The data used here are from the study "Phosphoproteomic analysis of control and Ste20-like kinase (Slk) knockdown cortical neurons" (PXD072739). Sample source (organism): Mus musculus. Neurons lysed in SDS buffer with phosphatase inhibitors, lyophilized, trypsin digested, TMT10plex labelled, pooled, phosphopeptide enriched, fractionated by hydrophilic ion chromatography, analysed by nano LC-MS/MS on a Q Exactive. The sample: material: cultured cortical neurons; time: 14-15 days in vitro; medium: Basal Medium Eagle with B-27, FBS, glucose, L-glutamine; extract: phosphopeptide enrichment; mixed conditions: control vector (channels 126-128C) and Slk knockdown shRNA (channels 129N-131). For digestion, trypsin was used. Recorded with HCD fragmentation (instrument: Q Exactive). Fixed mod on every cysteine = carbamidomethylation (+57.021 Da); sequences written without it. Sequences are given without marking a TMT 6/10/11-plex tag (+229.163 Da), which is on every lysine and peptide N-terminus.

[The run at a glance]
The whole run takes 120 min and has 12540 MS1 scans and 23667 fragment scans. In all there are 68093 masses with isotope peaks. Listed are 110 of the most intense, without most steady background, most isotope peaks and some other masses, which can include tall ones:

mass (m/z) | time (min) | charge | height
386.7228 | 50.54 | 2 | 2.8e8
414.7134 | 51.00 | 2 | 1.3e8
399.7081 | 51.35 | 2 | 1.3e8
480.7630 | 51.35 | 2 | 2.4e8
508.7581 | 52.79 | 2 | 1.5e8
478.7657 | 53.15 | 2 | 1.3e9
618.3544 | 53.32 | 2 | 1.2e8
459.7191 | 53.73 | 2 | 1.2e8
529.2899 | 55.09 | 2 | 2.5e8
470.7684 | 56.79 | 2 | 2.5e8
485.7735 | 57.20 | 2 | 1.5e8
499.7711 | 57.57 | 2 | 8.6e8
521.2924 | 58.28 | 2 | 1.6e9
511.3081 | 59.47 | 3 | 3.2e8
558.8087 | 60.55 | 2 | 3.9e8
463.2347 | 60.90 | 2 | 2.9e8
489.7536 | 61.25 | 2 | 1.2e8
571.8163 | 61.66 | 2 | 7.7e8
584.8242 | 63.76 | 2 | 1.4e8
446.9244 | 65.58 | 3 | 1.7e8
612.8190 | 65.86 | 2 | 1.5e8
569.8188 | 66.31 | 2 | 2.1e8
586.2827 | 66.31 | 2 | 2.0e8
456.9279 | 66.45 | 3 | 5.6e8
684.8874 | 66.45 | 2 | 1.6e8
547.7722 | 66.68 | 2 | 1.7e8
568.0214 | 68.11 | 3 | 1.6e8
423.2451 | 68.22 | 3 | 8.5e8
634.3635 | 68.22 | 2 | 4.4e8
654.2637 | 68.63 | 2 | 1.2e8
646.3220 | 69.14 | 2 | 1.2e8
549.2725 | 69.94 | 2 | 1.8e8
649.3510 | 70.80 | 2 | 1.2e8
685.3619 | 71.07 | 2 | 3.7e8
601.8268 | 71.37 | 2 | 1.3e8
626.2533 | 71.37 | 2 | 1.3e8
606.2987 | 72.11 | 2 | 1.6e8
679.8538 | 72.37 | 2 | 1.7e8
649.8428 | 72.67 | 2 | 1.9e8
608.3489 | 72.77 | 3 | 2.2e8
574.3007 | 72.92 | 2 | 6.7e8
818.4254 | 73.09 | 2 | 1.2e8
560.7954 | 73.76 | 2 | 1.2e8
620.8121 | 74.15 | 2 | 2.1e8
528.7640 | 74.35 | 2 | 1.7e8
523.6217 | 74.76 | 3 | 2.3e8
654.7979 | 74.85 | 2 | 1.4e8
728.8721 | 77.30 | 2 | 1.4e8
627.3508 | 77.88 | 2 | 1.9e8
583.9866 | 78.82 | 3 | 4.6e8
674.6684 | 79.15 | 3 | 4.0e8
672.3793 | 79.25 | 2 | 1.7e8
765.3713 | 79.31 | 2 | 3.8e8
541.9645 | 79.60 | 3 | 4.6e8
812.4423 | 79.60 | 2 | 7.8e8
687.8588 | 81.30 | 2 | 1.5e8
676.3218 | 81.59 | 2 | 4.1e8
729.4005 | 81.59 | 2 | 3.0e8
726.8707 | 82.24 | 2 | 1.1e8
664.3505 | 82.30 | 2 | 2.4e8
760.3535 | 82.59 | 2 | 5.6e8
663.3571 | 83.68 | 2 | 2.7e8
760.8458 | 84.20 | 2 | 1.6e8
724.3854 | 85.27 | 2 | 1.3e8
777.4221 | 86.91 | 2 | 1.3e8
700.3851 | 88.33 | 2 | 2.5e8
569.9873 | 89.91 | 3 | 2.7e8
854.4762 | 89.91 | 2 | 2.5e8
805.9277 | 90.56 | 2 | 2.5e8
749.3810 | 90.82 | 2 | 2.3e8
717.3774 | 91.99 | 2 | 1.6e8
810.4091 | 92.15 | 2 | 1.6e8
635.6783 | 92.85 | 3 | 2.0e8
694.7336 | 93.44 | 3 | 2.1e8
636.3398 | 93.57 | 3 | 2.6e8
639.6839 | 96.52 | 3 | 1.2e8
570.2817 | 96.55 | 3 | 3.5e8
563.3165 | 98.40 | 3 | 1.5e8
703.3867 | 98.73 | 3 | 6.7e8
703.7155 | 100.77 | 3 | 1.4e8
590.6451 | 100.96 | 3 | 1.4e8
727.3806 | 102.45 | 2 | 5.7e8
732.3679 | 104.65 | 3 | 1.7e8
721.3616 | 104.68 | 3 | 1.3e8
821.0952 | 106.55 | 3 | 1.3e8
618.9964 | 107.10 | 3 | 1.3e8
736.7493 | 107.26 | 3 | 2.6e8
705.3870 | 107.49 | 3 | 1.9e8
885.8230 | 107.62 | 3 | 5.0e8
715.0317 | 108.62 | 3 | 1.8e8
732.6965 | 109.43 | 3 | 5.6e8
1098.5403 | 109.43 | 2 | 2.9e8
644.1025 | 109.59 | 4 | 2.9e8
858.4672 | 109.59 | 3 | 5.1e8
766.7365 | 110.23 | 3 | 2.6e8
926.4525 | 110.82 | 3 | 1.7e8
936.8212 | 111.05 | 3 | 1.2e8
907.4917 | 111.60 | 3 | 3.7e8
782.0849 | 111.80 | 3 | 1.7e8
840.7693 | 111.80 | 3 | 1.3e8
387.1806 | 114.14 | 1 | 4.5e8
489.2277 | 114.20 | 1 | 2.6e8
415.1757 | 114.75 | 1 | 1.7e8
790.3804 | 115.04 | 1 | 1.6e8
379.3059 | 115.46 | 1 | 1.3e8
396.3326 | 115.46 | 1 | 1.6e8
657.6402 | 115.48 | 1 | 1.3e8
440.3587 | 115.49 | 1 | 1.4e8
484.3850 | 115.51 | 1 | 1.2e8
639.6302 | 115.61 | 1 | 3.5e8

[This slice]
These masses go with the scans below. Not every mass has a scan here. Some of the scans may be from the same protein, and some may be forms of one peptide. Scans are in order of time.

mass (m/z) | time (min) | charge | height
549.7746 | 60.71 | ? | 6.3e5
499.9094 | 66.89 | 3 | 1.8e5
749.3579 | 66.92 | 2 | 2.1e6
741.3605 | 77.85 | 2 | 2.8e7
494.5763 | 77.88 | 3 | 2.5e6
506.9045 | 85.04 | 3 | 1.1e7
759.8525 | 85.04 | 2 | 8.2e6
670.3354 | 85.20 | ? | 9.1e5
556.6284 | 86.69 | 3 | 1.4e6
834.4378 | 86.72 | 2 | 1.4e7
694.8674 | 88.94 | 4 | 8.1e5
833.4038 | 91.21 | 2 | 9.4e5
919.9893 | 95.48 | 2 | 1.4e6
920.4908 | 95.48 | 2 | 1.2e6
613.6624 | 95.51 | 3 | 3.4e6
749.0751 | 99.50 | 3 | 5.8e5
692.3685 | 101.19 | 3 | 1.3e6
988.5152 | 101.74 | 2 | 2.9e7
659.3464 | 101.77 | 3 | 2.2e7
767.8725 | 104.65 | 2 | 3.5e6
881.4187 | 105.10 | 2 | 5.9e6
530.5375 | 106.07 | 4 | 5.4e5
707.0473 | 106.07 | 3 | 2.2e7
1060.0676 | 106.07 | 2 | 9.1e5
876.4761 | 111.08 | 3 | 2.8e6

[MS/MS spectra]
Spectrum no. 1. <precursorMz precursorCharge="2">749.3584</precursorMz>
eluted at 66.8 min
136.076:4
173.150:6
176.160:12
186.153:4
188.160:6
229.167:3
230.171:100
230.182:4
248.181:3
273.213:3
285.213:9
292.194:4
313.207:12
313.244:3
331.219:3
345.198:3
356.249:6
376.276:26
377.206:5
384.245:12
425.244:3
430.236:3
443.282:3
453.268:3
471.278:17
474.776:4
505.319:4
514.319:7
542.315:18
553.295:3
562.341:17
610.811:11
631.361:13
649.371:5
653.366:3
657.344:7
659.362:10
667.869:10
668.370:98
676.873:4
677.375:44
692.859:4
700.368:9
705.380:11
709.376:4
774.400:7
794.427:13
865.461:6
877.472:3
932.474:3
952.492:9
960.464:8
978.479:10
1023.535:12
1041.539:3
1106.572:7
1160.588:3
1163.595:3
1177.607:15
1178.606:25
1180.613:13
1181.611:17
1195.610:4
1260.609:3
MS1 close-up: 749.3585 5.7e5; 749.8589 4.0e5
Match: M(ox)ASAYS(ph)GEK
Estimated confidence: 95%
Assignments:
376.276: y_1
505.319: y_2
562.341: y_3
377.206: b_1
631.361: y_4-H3PO4
794.427: y_5-H3PO4
865.461: y_6-H3PO4
952.492: y_7-H3PO4
1023.535: y_8-H3PO4
384.245: b_2-CH4SO
430.236: b_2-H2O
471.278: b_3-CH4SO
542.315: b_4-CH4SO
705.380: b_5-CH4SO
700.368: p-H3PO4(2+)
136.076: Imm-Y
230.171: tag ion

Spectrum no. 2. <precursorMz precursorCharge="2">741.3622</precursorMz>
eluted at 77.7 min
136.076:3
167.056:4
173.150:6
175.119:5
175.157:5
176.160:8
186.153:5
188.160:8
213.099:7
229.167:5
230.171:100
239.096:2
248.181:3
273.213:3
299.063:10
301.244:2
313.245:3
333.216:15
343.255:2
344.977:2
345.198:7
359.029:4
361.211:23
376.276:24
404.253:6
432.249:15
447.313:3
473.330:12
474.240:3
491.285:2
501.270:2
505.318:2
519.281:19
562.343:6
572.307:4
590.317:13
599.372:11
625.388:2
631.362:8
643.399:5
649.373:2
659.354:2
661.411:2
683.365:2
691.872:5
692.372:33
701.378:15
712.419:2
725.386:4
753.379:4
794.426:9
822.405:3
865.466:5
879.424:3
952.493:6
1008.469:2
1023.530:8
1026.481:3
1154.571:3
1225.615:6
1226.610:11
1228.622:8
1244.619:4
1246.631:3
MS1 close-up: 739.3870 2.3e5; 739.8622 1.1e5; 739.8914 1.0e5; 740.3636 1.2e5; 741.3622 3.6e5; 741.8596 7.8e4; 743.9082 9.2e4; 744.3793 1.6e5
Against scan 1, this peptide measures about 15.99 Da lighter. Shared peaks include scan 1's y_1, y_2 and y_3. Shifted by that mass: that scan's b_1 to 361.211.
Match: MASAYS(ph)GEK
Estimated confidence: 99%
Assignments:
376.276: y_1
505.318: y_2
562.343: y_3
361.211: b_1
432.249: b_2
519.281: b_3
590.317: b_4
753.379: b_5
631.362: y_4-H3PO4
794.426: y_5-H3PO4
865.466: y_6-H3PO4
952.493: y_7-H3PO4
1023.530: y_8-H3PO4
501.270: b_3-H2O
572.307: b_4-H2O
822.405: b_6-H3PO4
879.424: b_7-H3PO4
1008.469: b_8-H3PO4
333.216: a_1
404.253: a_2
491.285: a_3
725.386: a_5
692.372: p-H3PO4(2+)
136.076: Imm-Y
230.171: tag ion

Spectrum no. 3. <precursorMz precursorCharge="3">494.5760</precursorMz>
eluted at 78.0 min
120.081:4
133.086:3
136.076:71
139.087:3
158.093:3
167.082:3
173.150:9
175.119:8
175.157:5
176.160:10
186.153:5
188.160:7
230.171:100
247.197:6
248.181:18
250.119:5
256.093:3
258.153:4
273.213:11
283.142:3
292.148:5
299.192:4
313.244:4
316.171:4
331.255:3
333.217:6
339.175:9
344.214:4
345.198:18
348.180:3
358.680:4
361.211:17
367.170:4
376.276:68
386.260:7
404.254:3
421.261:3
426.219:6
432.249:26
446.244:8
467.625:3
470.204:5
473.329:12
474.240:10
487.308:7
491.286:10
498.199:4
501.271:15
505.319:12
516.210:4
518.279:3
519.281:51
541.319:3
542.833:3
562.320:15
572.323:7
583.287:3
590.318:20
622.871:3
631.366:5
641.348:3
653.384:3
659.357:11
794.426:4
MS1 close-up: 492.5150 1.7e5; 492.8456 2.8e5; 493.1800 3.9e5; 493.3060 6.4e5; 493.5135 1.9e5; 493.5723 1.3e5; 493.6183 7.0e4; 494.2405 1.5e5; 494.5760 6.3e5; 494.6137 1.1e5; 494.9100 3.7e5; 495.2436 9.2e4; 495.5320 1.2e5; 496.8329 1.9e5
The same neutral mass as scan 2, in a different charge state and at about the same time. The peaks in common include that scan's b_1, b_2, b_3, b_4, y_1 and y_2.
Match: MASAYS(ph)GEK
Estimated confidence: 98%
Assignments:
376.276: y_1
505.319: y_2
361.211: b_1
432.249: b_2
519.281: b_3
590.318: b_4
487.308: y_2-H2O
631.366: y_4-H3PO4
794.426: y_5-H3PO4
501.271: b_3-H2O
333.217: a_1
404.254: a_2
491.286: a_3
562.320: a_4
136.076: Imm-Y
230.171: tag ion

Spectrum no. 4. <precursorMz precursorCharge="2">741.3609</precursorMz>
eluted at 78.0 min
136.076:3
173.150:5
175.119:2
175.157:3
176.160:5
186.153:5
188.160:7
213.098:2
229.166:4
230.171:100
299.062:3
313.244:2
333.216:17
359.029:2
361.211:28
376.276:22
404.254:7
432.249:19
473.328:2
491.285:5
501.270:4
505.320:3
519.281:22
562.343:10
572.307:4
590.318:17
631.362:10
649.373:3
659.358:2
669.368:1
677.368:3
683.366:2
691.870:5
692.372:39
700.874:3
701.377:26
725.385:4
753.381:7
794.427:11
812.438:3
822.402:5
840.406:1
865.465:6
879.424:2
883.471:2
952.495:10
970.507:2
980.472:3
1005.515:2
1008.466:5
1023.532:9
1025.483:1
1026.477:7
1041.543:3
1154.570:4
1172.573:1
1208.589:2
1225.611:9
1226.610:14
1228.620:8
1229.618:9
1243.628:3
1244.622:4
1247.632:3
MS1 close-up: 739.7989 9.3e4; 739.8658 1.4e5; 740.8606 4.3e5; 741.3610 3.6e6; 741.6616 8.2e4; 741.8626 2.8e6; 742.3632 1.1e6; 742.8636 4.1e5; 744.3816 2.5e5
Same neutral mass as scan 3, at another charge and at about the same time. The peaks in common include scan 3's b_1, b_2, b_3, b_4, y_1 and y_2.
Match: MASAYS(ph)GEK
Estimated confidence: 99%
Assignments:
376.276: y_1
505.320: y_2
562.343: y_3
361.211: b_1
432.249: b_2
519.281: b_3
590.318: b_4
753.381: b_5
631.362: y_4-H3PO4
794.427: y_5-H3PO4
865.465: y_6-H3PO4
952.495: y_7-H3PO4
1023.532: y_8-H3PO4
501.270: b_3-H2O
572.307: b_4-H2O
822.402: b_6-H3PO4
879.424: b_7-H3PO4
1008.466: b_8-H3PO4
333.216: a_1
404.254: a_2
491.285: a_3
725.385: a_5
692.372: p-H3PO4(2+)
136.076: Imm-Y
230.171: tag ion

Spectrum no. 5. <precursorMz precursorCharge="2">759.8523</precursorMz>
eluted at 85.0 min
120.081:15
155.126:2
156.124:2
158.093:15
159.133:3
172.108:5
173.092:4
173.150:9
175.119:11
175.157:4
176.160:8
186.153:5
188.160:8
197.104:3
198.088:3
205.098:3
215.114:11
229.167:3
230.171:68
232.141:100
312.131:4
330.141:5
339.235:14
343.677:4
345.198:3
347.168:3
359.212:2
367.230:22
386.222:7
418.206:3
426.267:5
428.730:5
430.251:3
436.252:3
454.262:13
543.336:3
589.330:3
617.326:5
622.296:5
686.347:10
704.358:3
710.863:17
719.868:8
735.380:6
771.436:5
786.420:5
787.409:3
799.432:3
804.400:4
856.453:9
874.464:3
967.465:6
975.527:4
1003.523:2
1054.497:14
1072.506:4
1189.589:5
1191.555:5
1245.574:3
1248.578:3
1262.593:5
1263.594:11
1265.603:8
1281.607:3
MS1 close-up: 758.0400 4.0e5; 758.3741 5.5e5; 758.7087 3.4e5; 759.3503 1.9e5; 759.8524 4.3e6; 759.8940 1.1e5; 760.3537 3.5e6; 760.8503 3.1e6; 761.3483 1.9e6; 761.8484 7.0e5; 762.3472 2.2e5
Match: HSYS(ph)LGFADGR
Estimated confidence: 99%
Assignments:
175.119: y_1
232.141: y_2
347.168: y_3
418.206: y_4
622.296: y_6
735.380: y_7
367.230: b_1
454.262: b_2
617.326: b_3
158.093: y_1-NH3
215.114: y_2-NH3
330.141: y_3-NH3
804.400: y_8-H3PO4
967.465: y_9-H3PO4
1054.497: y_10-H3PO4
436.252: b_2-H2O
686.347: b_4-H3PO4
799.432: b_5-H3PO4
856.453: b_6-H3PO4
428.730: b_6-H3PO4(2+)
1003.523: b_7-H3PO4
1189.589: b_9-H3PO4
339.235: a_1
426.267: a_2
589.330: a_3
710.863: p-H3PO4(2+)
205.098: int(GF)
120.081: Imm-F
230.171: tag ion

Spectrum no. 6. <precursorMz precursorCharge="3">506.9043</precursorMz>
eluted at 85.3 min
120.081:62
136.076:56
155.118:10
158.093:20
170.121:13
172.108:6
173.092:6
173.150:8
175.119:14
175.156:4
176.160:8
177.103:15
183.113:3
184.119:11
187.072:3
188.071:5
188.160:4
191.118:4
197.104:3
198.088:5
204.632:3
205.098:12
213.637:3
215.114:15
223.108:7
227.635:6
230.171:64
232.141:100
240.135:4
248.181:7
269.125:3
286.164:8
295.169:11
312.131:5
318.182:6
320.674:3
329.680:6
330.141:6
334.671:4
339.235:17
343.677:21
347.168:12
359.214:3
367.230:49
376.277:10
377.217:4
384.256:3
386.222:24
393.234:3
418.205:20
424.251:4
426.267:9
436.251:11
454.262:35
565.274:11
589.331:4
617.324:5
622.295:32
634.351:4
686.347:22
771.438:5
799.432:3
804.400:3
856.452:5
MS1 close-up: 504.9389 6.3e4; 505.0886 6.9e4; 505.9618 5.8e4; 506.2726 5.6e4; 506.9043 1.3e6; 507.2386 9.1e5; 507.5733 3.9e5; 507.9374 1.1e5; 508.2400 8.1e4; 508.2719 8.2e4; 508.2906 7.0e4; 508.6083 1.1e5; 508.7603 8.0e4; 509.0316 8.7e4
The same neutral mass as scan 5, in a different charge state and at about the same time. Recurring here: scan 5's b_1, b_2, b_3, y_1, y_2, y_3, y_4 and y_6.
Match: HSYS(ph)LGFADGR
Estimated confidence: 99%
Assignments:
175.119: y_1
232.141: y_2
347.168: y_3
418.205: y_4
565.274: y_5
622.295: y_6
367.230: b_1
184.119: b_1(2+)
454.262: b_2
227.635: b_2(2+)
617.324: b_3
158.093: y_1-NH3
215.114: y_2-NH3
330.141: y_3-NH3
804.400: y_8-H3PO4
436.251: b_2-H2O
686.347: b_4-H3PO4
343.677: b_4-H3PO4(2+)
799.432: b_5-H3PO4
856.452: b_6-H3PO4
339.235: a_1
426.267: a_2
589.331: a_3
177.103: int(GF-CO)
187.072: int(AD)
205.098: int(GF)
318.182: int(LGF)
120.081: Imm-F
136.076: Imm-Y
230.171: tag ion

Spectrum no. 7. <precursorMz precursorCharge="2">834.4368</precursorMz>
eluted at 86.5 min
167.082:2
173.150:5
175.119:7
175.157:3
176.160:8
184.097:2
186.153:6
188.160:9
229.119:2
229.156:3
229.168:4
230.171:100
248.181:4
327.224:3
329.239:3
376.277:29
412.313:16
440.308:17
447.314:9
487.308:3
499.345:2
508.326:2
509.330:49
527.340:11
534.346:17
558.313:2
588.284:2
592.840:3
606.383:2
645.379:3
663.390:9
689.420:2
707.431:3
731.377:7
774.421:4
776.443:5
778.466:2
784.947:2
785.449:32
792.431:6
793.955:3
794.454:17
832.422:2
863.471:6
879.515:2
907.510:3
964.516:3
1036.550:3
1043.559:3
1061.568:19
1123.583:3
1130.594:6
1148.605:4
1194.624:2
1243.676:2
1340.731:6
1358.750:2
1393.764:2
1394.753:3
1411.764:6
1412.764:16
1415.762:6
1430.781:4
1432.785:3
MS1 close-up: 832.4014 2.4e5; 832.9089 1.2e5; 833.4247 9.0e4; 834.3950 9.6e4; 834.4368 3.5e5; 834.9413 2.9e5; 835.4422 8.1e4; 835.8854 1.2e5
Match: PLS(ph)PTAEESAK
Estimated confidence: 99%
Assignments:
376.277: y_1
447.314: y_2
534.346: y_3
663.390: y_4
792.431: y_5
863.471: y_6
964.516: y_7
1061.568: y_8
327.224: b_1
440.308: b_2
645.379: y_4-H2O
774.421: y_5-H2O
1043.559: y_8-H2O
1130.594: y_9-H3PO4
1243.676: y_10-H3PO4
509.330: b_3-H3PO4
606.383: b_4-H3PO4
707.431: b_5-H3PO4
778.466: b_6-H3PO4
907.510: b_7-H3PO4
1036.550: b_8-H3PO4
1123.583: b_9-H3PO4
1194.624: b_10-H3PO4
412.313: a_2
785.449: p-H3PO4(2+)
230.171: tag ion

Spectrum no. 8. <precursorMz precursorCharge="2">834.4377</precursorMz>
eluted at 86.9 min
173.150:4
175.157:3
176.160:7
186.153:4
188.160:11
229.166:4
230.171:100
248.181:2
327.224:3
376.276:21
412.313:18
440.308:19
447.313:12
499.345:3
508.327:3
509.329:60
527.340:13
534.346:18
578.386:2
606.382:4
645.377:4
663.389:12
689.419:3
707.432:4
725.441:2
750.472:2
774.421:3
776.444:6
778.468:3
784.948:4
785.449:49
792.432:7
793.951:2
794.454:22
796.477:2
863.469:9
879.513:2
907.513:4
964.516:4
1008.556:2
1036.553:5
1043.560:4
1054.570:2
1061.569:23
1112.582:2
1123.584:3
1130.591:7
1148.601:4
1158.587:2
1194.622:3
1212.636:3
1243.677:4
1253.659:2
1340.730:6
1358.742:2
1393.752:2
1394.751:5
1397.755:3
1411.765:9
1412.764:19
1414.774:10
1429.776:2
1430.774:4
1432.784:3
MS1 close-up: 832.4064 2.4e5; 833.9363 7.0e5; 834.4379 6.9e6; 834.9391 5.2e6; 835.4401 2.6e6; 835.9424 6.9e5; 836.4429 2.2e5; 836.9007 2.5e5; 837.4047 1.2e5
The same precursor as scan 7 and at about the same time. Recurring here: scan 7's y_1, y_2, y_3, y_4, y_5, y_6, y_7 and y_8.
Match: PLS(ph)PTAEESAK
Estimated confidence: 99%
Assignments:
376.276: y_1
447.313: y_2
534.346: y_3
663.389: y_4
792.432: y_5
863.469: y_6
964.516: y_7
1061.569: y_8
327.224: b_1
440.308: b_2
645.377: y_4-H2O
774.421: y_5-H2O
1043.560: y_8-H2O
1130.591: y_9-H3PO4
1243.677: y_10-H3PO4
509.329: b_3-H3PO4
606.382: b_4-H3PO4
707.432: b_5-H3PO4
778.468: b_6-H3PO4
907.513: b_7-H3PO4
1036.553: b_8-H3PO4
1123.584: b_9-H3PO4
1194.622: b_10-H3PO4
412.313: a_2
785.449: p-H3PO4(2+)
230.171: tag ion

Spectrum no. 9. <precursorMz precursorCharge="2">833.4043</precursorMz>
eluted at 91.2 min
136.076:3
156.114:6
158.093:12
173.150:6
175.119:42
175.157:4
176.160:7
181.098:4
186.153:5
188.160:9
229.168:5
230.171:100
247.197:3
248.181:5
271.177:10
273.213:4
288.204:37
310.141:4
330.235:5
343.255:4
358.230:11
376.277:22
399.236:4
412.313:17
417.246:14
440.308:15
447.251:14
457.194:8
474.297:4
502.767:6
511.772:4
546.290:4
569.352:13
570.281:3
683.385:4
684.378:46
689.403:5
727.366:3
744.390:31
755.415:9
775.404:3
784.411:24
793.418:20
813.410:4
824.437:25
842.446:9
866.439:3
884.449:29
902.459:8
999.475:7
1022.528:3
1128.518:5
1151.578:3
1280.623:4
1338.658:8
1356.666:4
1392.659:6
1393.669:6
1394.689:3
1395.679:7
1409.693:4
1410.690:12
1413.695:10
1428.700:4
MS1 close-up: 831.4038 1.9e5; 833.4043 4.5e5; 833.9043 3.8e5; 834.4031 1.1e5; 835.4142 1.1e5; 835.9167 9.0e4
Match: PIEDAS(ph)PTEELR
Estimated confidence: 99%
Assignments:
175.119: y_1
288.204: y_2
417.246: y_3
546.290: y_4
744.390: y_6
440.308: b_2
569.352: b_3
684.378: b_4
755.415: b_5
158.093: y_1-NH3
271.177: y_2-NH3
399.236: y_3-H2O
727.366: y_6-NH3
813.410: y_7-H3PO4
884.449: y_8-H3PO4
999.475: y_9-H3PO4
1128.518: y_10-H3PO4
824.437: b_6-H3PO4
1022.528: b_8-H3PO4
1151.578: b_9-H3PO4
1280.623: b_10-H3PO4
412.313: a_2
784.411: p-H3PO4(2+)
457.194: int(PTEE)
570.281: int(PTEEL)
230.171: tag ion

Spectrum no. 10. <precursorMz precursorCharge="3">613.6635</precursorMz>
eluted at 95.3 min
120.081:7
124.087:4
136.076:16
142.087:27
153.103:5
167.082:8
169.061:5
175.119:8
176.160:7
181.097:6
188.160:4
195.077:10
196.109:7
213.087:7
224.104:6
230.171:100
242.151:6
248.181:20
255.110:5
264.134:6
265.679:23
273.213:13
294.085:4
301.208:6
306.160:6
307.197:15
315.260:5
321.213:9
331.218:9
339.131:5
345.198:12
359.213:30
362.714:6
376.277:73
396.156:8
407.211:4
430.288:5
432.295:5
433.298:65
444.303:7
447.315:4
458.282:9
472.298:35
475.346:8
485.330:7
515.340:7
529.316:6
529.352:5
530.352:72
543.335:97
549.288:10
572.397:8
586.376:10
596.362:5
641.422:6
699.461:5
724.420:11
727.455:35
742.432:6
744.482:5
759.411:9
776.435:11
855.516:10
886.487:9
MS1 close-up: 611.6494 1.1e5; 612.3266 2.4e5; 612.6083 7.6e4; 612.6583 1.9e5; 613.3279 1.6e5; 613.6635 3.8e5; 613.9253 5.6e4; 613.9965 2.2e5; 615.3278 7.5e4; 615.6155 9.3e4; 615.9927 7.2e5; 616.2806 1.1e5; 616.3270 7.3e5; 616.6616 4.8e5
Match: ELAALQGSET(ph)PGK
Estimated confidence: 85%
Competing matches: ELAALQGS(ph)ETPGK [10%]
Assignments, assuming the first:
376.277: y_1
433.298: y_2
530.352: y_3
265.679: y_3(2+)
359.213: b_1
472.298: b_2
543.335: b_3
727.455: b_5
855.516: b_6
307.197: y_4-H3PO4(2+)
742.432: y_5-H3PO4
886.487: y_7-H3PO4
596.362: b_4-H2O
331.218: a_1
444.303: a_2
515.340: a_3
699.461: a_5
242.151: int(LQ)
230.171: tag ion

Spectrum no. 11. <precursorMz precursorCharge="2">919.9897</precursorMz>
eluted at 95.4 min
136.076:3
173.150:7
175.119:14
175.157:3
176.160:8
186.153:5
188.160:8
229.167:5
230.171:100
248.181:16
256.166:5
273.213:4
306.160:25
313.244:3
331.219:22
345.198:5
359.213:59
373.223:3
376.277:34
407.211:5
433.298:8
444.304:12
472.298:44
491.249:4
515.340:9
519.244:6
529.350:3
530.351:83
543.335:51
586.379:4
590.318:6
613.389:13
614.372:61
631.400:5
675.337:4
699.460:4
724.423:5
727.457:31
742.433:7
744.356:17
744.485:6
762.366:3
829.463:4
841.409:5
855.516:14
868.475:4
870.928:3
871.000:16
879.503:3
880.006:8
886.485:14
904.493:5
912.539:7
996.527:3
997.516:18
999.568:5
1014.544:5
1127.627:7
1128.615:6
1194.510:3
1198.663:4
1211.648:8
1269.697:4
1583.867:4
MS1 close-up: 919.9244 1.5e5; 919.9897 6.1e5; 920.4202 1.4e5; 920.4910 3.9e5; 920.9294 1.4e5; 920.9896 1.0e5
Same neutral mass as scan 10, at another charge and at about the same time. Recurring here: that scan's b_1, b_2, b_3, b_5, b_6, y_1, y_2 and y_3.
Match: ELAALQGSET(ph)PGK
Estimated confidence: 99%
Assignments:
376.277: y_1
433.298: y_2
530.351: y_3
359.213: b_1
472.298: b_2
543.335: b_3
614.372: b_4
727.457: b_5
855.516: b_6
912.539: b_7
999.568: b_8
1128.615: b_9
613.389: y_4-H3PO4
742.433: y_5-H3PO4
829.463: y_6-H3PO4
886.485: y_7-H3PO4
1014.544: y_8-H3PO4
1127.627: y_9-H3PO4
1198.663: y_10-H3PO4
1269.697: y_11-H3PO4
675.337: y_11-H2O(2+)
1211.648: b_10-H3PO4
331.219: a_1
444.304: a_2
515.340: a_3
586.379: a_4
699.460: a_5
871.000: p-H3PO4(2+)
256.166: int(LAA)
230.171: tag ion

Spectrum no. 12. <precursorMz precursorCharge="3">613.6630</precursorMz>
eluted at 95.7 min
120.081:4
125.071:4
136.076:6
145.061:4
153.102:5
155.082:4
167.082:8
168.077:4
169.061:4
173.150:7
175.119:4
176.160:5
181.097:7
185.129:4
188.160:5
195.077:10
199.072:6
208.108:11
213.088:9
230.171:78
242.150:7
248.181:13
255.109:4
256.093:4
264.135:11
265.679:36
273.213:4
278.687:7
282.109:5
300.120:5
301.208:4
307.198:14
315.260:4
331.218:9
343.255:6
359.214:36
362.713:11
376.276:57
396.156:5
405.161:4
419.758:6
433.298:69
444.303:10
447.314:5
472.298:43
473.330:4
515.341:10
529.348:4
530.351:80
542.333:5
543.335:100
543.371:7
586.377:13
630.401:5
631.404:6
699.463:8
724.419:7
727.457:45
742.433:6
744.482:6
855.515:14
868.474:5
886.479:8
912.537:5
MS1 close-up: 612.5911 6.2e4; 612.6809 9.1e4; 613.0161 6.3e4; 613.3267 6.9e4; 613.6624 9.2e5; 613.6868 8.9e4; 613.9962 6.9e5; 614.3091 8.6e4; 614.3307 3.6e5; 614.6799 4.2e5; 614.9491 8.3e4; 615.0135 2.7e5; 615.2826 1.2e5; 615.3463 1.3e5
Same precursor as scan 10 and at about the same time. Shared peaks include scan 10's b_2, b_3, b_5, b_6, y_1, y_2, y_3 and y_3(2+).
Match: ELAALQGSET(ph)PGK
Estimated confidence: 60%
Competing matches: ELAALQGS(ph)ETPGK [40%]
Assignments, assuming the first:
376.276: y_1
433.298: y_2
530.351: y_3
265.679: y_3(2+)
359.214: b_1
472.298: b_2
543.335: b_3
727.457: b_5
855.515: b_6
912.537: b_7
307.198: y_4-H3PO4(2+)
742.433: y_5-H3PO4
886.479: y_7-H3PO4
331.218: a_1
444.303: a_2
515.341: a_3
699.463: a_5
145.061: int(GS)
155.082: int(PG)
185.129: int(LA)
242.150: int(LQ)
230.171: tag ion

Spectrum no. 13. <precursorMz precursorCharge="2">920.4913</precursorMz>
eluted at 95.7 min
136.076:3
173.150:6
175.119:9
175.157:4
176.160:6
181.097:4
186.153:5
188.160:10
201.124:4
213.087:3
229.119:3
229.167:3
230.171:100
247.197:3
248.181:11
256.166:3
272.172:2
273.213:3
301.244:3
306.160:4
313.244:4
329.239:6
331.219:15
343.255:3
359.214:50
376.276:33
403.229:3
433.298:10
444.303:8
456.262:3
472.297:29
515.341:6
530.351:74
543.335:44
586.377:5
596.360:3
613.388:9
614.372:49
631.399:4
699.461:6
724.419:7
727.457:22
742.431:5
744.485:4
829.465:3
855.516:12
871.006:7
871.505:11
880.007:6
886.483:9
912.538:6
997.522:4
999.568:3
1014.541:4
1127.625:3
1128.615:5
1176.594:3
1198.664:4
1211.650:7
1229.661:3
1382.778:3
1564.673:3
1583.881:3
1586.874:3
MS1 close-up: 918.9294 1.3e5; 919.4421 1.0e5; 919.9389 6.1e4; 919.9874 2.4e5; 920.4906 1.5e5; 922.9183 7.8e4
Match: ELAALQGSET(ph)PGK isolated at M+1
Estimated confidence: 99%
Assignments:
376.276: y_1
433.298: y_2
530.351: y_3
359.214: b_1
472.297: b_2
543.335: b_3
614.372: b_4
727.457: b_5
855.516: b_6
912.538: b_7
999.568: b_8
1128.615: b_9
613.388: y_4-H3PO4
742.431: y_5-H3PO4
829.465: y_6-H3PO4
886.483: y_7-H3PO4
1014.541: y_8-H3PO4
1127.625: y_9-H3PO4
1198.664: y_10-H3PO4
1382.778: y_12-H3PO4
596.360: b_4-H2O
1211.650: b_10-H3PO4
331.219: a_1
444.303: a_2
515.341: a_3
586.377: a_4
699.461: a_5
871.006: p-H3PO4(2+)
256.166: int(LAA)
230.171: tag ion
871.505: p-H3PO4(2+) 13C

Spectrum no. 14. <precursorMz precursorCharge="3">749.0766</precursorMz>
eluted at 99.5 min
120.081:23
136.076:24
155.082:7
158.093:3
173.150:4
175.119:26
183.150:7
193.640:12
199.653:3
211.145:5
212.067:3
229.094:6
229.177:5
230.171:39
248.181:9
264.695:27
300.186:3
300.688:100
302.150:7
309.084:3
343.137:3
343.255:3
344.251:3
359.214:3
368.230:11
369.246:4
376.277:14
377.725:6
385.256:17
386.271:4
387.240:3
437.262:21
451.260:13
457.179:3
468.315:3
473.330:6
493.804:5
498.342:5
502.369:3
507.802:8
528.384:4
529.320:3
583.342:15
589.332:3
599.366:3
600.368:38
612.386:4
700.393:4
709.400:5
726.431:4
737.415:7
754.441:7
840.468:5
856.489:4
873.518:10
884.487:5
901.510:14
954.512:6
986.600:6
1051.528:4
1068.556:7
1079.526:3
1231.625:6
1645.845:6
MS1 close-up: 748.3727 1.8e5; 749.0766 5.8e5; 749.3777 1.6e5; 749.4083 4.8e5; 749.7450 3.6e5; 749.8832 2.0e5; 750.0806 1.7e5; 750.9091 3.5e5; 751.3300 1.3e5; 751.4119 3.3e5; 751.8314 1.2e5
Match: RVDPGFIYNNNNNLPLR
Estimated confidence: 99%
Assignments:
175.119: y_1
385.256: y_3
498.342: y_4
612.386: y_5
726.431: y_6
840.468: y_7
954.512: y_8
1068.556: y_9
1231.625: y_10
1645.845: y_14
386.271: b_1
193.640: b_1(2+)
600.368: b_3
300.688: b_3(2+)
754.441: b_5
377.725: b_5(2+)
901.510: b_6
451.260: b_6(2+)
507.802: b_7(2+)
589.332: b_8(2+)
158.093: y_1-NH3
368.230: y_3-NH3
709.400: y_6-NH3
1051.528: y_9-NH3
468.315: b_2-NH3
583.342: b_3-NH3
737.415: b_5-NH3
884.487: b_6-NH3
873.518: a_6
155.082: int(PG)
183.150: int(LP-CO)
211.145: int(LP)
229.094: int(NN)
302.150: int(PGF)
343.137: int(NNN)
457.179: int(NNNN)
120.081: Imm-F
136.076: Imm-Y
230.171: tag ion

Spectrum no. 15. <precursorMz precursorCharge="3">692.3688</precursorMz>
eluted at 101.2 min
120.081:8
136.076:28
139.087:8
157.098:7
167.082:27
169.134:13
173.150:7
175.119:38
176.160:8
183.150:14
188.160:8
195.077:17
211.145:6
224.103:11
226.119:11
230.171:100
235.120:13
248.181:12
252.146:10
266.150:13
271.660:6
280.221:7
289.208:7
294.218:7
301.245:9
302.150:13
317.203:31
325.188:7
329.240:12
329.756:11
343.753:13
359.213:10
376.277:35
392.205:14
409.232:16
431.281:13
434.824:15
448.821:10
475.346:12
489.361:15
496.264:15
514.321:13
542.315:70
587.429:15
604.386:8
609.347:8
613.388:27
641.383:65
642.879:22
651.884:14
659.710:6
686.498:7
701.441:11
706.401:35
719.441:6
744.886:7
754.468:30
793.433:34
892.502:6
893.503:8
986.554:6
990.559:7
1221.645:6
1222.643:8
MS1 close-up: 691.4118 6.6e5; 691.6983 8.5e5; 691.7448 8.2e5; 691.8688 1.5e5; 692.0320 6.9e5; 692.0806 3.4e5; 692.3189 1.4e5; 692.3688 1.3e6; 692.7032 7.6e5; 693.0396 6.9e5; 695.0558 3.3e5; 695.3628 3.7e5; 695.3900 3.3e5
Match: SPQVLYS(ph)PVSPLSPHR isolated at M+2
Estimated confidence: 98%
Assignments:
175.119: y_1
409.232: y_3
496.264: y_4
609.347: y_5
706.401: y_6
793.433: y_7
892.502: y_8
317.203: b_1
542.315: b_3
641.383: b_4
754.468: b_5
392.205: y_3-NH3
1221.645: y_11-H3PO4
986.554: b_7-H3PO4
289.208: a_1
514.321: a_3
613.388: a_4
325.188: int(PQV)
136.076: Imm-Y
230.171: tag ion
893.503: y_8 13C
1222.643: y_11-H3PO4 13C

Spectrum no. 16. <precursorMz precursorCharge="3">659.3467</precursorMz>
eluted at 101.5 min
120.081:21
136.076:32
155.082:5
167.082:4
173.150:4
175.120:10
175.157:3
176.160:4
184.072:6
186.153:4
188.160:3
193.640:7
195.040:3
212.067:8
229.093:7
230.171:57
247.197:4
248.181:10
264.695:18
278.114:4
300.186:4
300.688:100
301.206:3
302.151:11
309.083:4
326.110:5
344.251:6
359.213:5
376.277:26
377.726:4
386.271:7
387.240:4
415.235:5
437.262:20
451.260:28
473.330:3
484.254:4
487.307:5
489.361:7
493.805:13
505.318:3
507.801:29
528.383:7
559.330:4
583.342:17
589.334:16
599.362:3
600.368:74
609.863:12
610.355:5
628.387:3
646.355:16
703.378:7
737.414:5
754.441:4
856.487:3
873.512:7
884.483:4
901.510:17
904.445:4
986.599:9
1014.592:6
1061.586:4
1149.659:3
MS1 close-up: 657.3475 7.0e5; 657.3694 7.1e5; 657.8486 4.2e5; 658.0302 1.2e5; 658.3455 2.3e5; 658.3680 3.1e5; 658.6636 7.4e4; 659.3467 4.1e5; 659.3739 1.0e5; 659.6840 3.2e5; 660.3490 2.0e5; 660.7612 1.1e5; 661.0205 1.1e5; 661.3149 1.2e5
Against scan 14, the neutral mass is about 269.19 Da lighter. Shared peaks include scan 14's b_3, b_3(2+), b_5, b_5(2+), b_6, b_6(2+), b_7(2+) and b_8(2+).
Match: RVDPGFIYNNNNNLP
Estimated confidence: 99%
Assignments:
386.271: b_1
193.640: b_1(2+)
600.368: b_3
300.688: b_3(2+)
754.441: b_5
377.726: b_5(2+)
901.510: b_6
451.260: b_6(2+)
1014.592: b_7
507.801: b_7(2+)
589.334: b_8(2+)
646.355: b_9(2+)
703.378: b_10(2+)
583.342: b_3-NH3
737.414: b_5-NH3
884.483: b_6-NH3
873.512: a_6
986.599: a_7
155.082: int(PG)
229.093: int(NN)
278.114: int(YN)
302.151: int(PGF)
415.235: int(PGFI)
120.081: Imm-F
136.076: Imm-Y
230.171: tag ion

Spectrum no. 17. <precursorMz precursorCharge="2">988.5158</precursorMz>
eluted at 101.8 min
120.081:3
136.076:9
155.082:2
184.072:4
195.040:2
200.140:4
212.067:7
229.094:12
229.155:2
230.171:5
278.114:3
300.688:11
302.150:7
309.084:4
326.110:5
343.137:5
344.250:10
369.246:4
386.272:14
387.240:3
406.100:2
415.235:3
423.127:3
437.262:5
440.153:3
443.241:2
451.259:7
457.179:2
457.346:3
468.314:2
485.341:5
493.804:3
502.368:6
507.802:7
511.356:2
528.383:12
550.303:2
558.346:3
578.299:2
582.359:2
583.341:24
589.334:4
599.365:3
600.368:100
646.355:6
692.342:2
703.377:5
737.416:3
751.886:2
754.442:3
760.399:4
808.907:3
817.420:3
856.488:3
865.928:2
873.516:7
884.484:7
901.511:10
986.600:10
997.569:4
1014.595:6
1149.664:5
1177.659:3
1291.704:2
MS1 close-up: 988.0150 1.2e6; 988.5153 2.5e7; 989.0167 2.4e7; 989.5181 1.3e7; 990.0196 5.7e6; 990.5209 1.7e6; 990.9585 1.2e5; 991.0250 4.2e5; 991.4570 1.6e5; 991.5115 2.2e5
Same neutral mass as scan 16, in a different charge state and at about the same time. Shared peaks include that scan's b_3, b_5, b_6, b_7, b_7(2+), b_8(2+), b_9(2+) and b_10(2+).
Match: RVDPGFIYNNNNNLP
Estimated confidence: 99%
Assignments:
229.155: y_2
386.272: b_1
485.341: b_2
600.368: b_3
754.442: b_5
901.511: b_6
1014.595: b_7
507.802: b_7(2+)
1177.659: b_8
589.334: b_8(2+)
1291.704: b_9
646.355: b_9(2+)
703.377: b_10(2+)
760.399: b_11(2+)
817.420: b_12(2+)
468.314: b_2-NH3
582.359: b_3-H2O
583.341: b_3-NH3
737.416: b_5-NH3
884.484: b_6-NH3
997.569: b_7-NH3
751.886: b_11-NH3(2+)
808.907: b_12-NH3(2+)
865.928: b_13-NH3(2+)
457.346: a_2
873.516: a_6
986.600: a_7
1149.664: a_8
155.082: int(PG)
229.094: int(NN)
278.114: int(YN)
302.150: int(PGF)
343.137: int(NNN)
415.235: int(PGFI)
457.179: int(NNNN)
578.299: int(PGFIY)
692.342: int(PGFIYN)
120.081: Imm-F
136.076: Imm-Y
230.171: tag ion

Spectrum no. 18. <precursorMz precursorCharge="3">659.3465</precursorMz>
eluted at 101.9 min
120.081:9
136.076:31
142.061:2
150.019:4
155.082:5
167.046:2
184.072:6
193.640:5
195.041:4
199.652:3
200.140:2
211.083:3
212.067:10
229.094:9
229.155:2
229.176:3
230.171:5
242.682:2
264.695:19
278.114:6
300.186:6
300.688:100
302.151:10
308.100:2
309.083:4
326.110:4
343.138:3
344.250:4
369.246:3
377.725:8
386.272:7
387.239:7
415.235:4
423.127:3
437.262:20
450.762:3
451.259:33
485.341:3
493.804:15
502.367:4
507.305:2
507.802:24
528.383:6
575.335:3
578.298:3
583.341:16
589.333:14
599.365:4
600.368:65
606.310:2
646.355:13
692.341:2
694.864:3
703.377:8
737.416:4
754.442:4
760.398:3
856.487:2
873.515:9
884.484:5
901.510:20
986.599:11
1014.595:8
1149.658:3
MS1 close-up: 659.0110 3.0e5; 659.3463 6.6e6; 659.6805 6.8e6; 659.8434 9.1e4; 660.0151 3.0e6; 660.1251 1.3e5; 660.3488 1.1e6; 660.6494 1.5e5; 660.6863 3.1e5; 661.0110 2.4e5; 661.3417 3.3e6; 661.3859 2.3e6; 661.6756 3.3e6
The same precursor as scan 16 and at about the same time. The peaks in common include that scan's b_5(2+), b_6, b_6(2+), b_7, b_7(2+), b_8(2+), b_9(2+) and b_10(2+).
Match: RVDPGFIYNNNNNLP
Estimated confidence: 99%
Assignments:
229.155: y_2
386.272: b_1
193.640: b_1(2+)
485.341: b_2
600.368: b_3
300.688: b_3(2+)
754.442: b_5
377.725: b_5(2+)
901.510: b_6
451.259: b_6(2+)
1014.595: b_7
507.802: b_7(2+)
589.333: b_8(2+)
646.355: b_9(2+)
703.377: b_10(2+)
760.398: b_11(2+)
583.341: b_3-NH3
737.416: b_5-NH3
884.484: b_6-NH3
694.864: b_10-NH3(2+)
873.515: a_6
986.599: a_7
155.082: int(PG)
229.094: int(NN)
278.114: int(YN)
302.151: int(PGF)
343.138: int(NNN)
415.235: int(PGFI)
578.298: int(PGFIY)
692.341: int(PGFIYN)
120.081: Imm-F
136.076: Imm-Y
230.171: tag ion

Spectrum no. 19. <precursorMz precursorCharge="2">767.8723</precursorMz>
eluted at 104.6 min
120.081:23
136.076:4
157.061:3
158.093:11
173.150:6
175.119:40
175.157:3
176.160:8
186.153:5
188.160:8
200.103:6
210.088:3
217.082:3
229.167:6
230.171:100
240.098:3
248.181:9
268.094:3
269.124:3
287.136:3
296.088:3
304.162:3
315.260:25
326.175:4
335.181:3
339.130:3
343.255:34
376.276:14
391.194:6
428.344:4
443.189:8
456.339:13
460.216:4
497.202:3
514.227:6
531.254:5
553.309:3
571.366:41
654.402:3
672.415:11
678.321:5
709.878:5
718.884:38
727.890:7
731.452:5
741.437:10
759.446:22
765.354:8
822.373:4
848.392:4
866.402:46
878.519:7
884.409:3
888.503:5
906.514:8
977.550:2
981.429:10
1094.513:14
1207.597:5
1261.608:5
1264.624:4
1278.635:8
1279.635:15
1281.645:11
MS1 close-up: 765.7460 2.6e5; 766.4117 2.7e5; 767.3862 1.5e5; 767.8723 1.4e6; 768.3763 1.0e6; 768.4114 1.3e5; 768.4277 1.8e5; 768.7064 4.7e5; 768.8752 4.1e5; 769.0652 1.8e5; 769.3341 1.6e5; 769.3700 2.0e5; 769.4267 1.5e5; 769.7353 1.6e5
Match: LLDTSFAS(ph)SER
Estimated confidence: 95%
Assignments:
175.119: y_1
304.162: y_2
391.194: y_3
343.255: b_1
456.339: b_2
571.366: b_3
672.415: b_4
759.446: b_5
906.514: b_6
977.550: b_7
158.093: y_1-NH3
287.136: y_2-NH3
460.216: y_4-H3PO4
531.254: y_5-H3PO4
678.321: y_6-H3PO4
765.354: y_7-H3PO4
866.402: y_8-H3PO4
981.429: y_9-H3PO4
1094.513: y_10-H3PO4
654.402: b_4-H2O
741.437: b_5-H2O
888.503: b_6-H2O
315.260: a_1
428.344: a_2
731.452: a_5
878.519: a_6
718.884: p-H3PO4(2+)
217.082: int(DT)
120.081: Imm-F
230.171: tag ion

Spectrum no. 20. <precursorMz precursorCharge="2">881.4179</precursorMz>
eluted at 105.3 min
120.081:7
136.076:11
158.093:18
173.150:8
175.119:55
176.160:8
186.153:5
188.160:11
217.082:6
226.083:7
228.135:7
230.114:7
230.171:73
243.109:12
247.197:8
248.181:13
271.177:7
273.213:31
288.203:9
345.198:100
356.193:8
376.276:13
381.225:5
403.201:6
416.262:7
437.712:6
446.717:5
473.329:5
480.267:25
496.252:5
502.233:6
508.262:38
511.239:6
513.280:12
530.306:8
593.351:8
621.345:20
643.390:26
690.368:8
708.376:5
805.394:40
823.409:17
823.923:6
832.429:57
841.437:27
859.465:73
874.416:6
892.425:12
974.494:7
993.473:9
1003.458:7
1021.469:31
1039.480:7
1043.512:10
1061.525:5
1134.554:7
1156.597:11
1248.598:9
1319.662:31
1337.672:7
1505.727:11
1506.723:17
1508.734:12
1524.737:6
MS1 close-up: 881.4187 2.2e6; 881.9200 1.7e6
Match: DYLS(ph)DSELNQLR
Estimated confidence: 95%
Competing matches: DYLSDS(ph)ELNQLR [5%]
Assignments, assuming the first:
175.119: y_1
288.203: y_2
416.262: y_3
530.306: y_4
643.390: y_5
859.465: y_7
974.494: y_8
345.198: b_1
508.262: b_2
621.345: b_3
158.093: y_1-NH3
271.177: y_2-NH3
513.280: y_4-NH3
1043.512: y_9-H3PO4
1156.597: y_10-H3PO4
1319.662: y_11-H3PO4
690.368: b_4-H3PO4
805.394: b_5-H3PO4
892.425: b_6-H3PO4
1021.469: b_7-H3PO4
1134.554: b_8-H3PO4
1248.598: b_9-H3PO4
480.267: a_2
593.351: a_3
832.429: p-H3PO4(2+)
217.082: int(SE)
228.135: int(LN)
243.109: int(NQ)
356.193: int(LNQ)
136.076: Imm-Y
230.171: tag ion

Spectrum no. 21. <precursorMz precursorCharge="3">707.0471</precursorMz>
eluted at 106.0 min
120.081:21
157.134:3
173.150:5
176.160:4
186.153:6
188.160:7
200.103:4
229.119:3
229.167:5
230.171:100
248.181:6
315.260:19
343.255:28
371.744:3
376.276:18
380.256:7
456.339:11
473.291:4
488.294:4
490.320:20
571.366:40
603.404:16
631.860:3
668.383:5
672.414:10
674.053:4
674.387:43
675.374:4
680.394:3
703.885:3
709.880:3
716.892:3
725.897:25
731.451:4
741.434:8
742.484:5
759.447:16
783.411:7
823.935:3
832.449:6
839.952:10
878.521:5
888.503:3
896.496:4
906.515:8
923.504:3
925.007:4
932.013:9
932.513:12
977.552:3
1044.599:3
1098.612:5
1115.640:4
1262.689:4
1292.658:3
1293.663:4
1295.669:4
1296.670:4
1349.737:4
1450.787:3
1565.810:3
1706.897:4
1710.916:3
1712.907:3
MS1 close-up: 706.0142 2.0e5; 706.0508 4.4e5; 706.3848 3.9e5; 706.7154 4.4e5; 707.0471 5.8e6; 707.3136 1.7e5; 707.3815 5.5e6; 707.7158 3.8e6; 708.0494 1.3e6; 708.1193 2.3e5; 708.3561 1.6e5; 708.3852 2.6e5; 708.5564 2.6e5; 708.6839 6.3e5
Relative to scan 19, the neutral mass is about 584.39 Da heavier. The peaks in common include that scan's b_1, b_2, b_3, b_4, b_5, b_6 and b_7.
Match: LLDTSFAS(ph)SERLNK
Estimated confidence: 90%
Competing matches: LLDTSFASS(ph)ERLNK [5%]
Assignments, assuming the first:
376.276: y_1
490.320: y_2
603.404: y_3
380.256: y_4(2+)
488.294: y_6(2+)
343.255: b_1
456.339: b_2
571.366: b_3
672.414: b_4
759.447: b_5
906.515: b_6
977.552: b_7
473.291: y_2-NH3
742.484: y_4-NH3
371.744: y_4-NH3(2+)
1044.599: y_7-H3PO4
1115.640: y_8-H3PO4
631.860: y_9-H3PO4(2+)
1349.737: y_10-H3PO4
675.374: y_10-H3PO4(2+)
1450.787: y_11-H3PO4
725.897: y_11-H3PO4(2+)
1565.810: y_12-H3PO4
783.411: y_12-H3PO4(2+)
839.952: y_13-H3PO4(2+)
741.434: b_5-H2O
888.503: b_6-H2O
709.880: b_11-H3PO4(2+)
315.260: a_1
731.451: a_5
878.521: a_6
674.387: p-H3PO4(3+)
229.119: int(LD)
120.081: Imm-F
230.171: tag ion

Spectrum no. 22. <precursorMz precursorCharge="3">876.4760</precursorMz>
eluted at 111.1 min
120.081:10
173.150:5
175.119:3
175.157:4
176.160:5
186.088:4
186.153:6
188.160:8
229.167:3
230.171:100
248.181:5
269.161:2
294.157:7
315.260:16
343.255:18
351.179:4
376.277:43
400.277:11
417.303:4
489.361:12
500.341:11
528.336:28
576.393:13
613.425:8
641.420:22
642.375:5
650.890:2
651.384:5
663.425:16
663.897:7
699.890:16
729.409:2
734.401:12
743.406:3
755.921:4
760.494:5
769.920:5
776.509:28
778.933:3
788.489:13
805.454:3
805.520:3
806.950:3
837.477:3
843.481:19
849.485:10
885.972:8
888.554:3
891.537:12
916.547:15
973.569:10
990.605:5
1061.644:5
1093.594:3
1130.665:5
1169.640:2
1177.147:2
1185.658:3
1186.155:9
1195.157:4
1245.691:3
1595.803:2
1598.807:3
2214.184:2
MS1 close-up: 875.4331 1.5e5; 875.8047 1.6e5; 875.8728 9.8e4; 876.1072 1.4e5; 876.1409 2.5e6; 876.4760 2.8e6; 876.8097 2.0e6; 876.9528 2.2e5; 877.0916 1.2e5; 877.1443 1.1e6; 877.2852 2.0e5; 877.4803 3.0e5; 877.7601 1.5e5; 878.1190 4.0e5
Match: LGQLFQGPGRDS(ph)AVDLSSLK isolated at M+1
Estimated confidence: 99%
Assignments:
376.277: y_1
489.361: y_2
576.393: y_3
663.425: y_4
776.509: y_5
891.537: y_6
990.605: y_7
1061.644: y_8
343.255: b_1
400.277: b_2
528.336: b_3
641.420: b_4
788.489: b_5
916.547: b_6
973.569: b_7
642.375: b_10(2+)
699.890: b_11(2+)
1130.665: y_9-H3PO4
1245.691: y_10-H3PO4
806.950: y_14-H3PO4(2+)
1093.594: y_19-H3PO4(2+)
734.401: b_12-H3PO4(2+)
769.920: b_13-H3PO4(2+)
315.260: a_1
500.341: a_3
613.425: a_4
760.494: a_5
888.554: a_6
843.481: p-H3PO4(3+)
186.088: int(GQ)
120.081: Imm-F
230.171: tag ion

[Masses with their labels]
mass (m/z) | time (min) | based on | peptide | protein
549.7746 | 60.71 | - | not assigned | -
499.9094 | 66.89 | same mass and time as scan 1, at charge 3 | M(ox)ASAYS(ph)GEK | Bsn
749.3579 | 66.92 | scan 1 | M(ox)ASAYS(ph)GEK | Bsn
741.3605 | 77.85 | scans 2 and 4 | MASAYS(ph)GEK | Bsn
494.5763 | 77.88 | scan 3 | MASAYS(ph)GEK | Bsn
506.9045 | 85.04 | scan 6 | HSYS(ph)LGFADGR | Bsn
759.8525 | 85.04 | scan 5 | HSYS(ph)LGFADGR | Bsn
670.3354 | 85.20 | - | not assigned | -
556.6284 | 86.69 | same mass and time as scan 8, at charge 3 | PLS(ph)PTAEESAK | Bsn
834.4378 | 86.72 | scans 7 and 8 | PLS(ph)PTAEESAK | Bsn
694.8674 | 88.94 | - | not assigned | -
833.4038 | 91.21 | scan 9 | PIEDAS(ph)PTEELR | Bsn (or a close relative)
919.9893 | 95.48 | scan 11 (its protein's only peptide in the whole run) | ELAALQGSET(ph)PGK | Chrm1 (rests on one peptide)
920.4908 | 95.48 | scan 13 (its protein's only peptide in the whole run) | ELAALQGSET(ph)PGK isolated at M+1 | Chrm1 (rests on one peptide)
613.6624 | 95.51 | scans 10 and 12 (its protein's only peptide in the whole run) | ELAALQGSET(ph)PGK (site uncertain) | Chrm1 (rests on one peptide)
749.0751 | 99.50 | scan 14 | RVDPGFIYNNNNNLPLR | Tmem178b
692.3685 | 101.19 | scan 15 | SPQVLYS(ph)PVSPLSPHR isolated at M+2 | Bsn
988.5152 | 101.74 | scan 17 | RVDPGFIYNNNNNLP | Tmem178b
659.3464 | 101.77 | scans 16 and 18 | RVDPGFIYNNNNNLP | Tmem178b
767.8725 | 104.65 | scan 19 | LLDTSFAS(ph)SER | Bsn
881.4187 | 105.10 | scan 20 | DYLS(ph)DSELNQLR (site uncertain) | Bsn
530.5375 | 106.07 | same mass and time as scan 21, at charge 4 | LLDTSFAS(ph)SERLNK (site uncertain) | Bsn
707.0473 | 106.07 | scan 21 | LLDTSFAS(ph)SERLNK (site uncertain) | Bsn
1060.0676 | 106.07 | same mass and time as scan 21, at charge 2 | LLDTSFAS(ph)SERLNK (site uncertain) | Bsn
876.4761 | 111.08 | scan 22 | LGQLFQGPGRDS(ph)AVDLSSLK isolated at M+1 | Bsn

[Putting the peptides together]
- Scans 1, 2, 3, 4, 5, 6, 7, 8, 9, 15, 19, 20, 21 and 22: 9 peptides of Protein bassoon (Bsn, O88737). These scans cover residues 1109-1120, 2006-2036, 2799-2828, 2864-2874, 3019-3030 and 3455-3463 of its 3942 residues. 1 of the peptides could also come from a close relative.
- Scans 14, 16, 17 and 18: 2 peptides of Transmembrane protein 178B (Tmem178b, A0A5F8MQ13). These scans cover residues 50-66 of its 294 residues.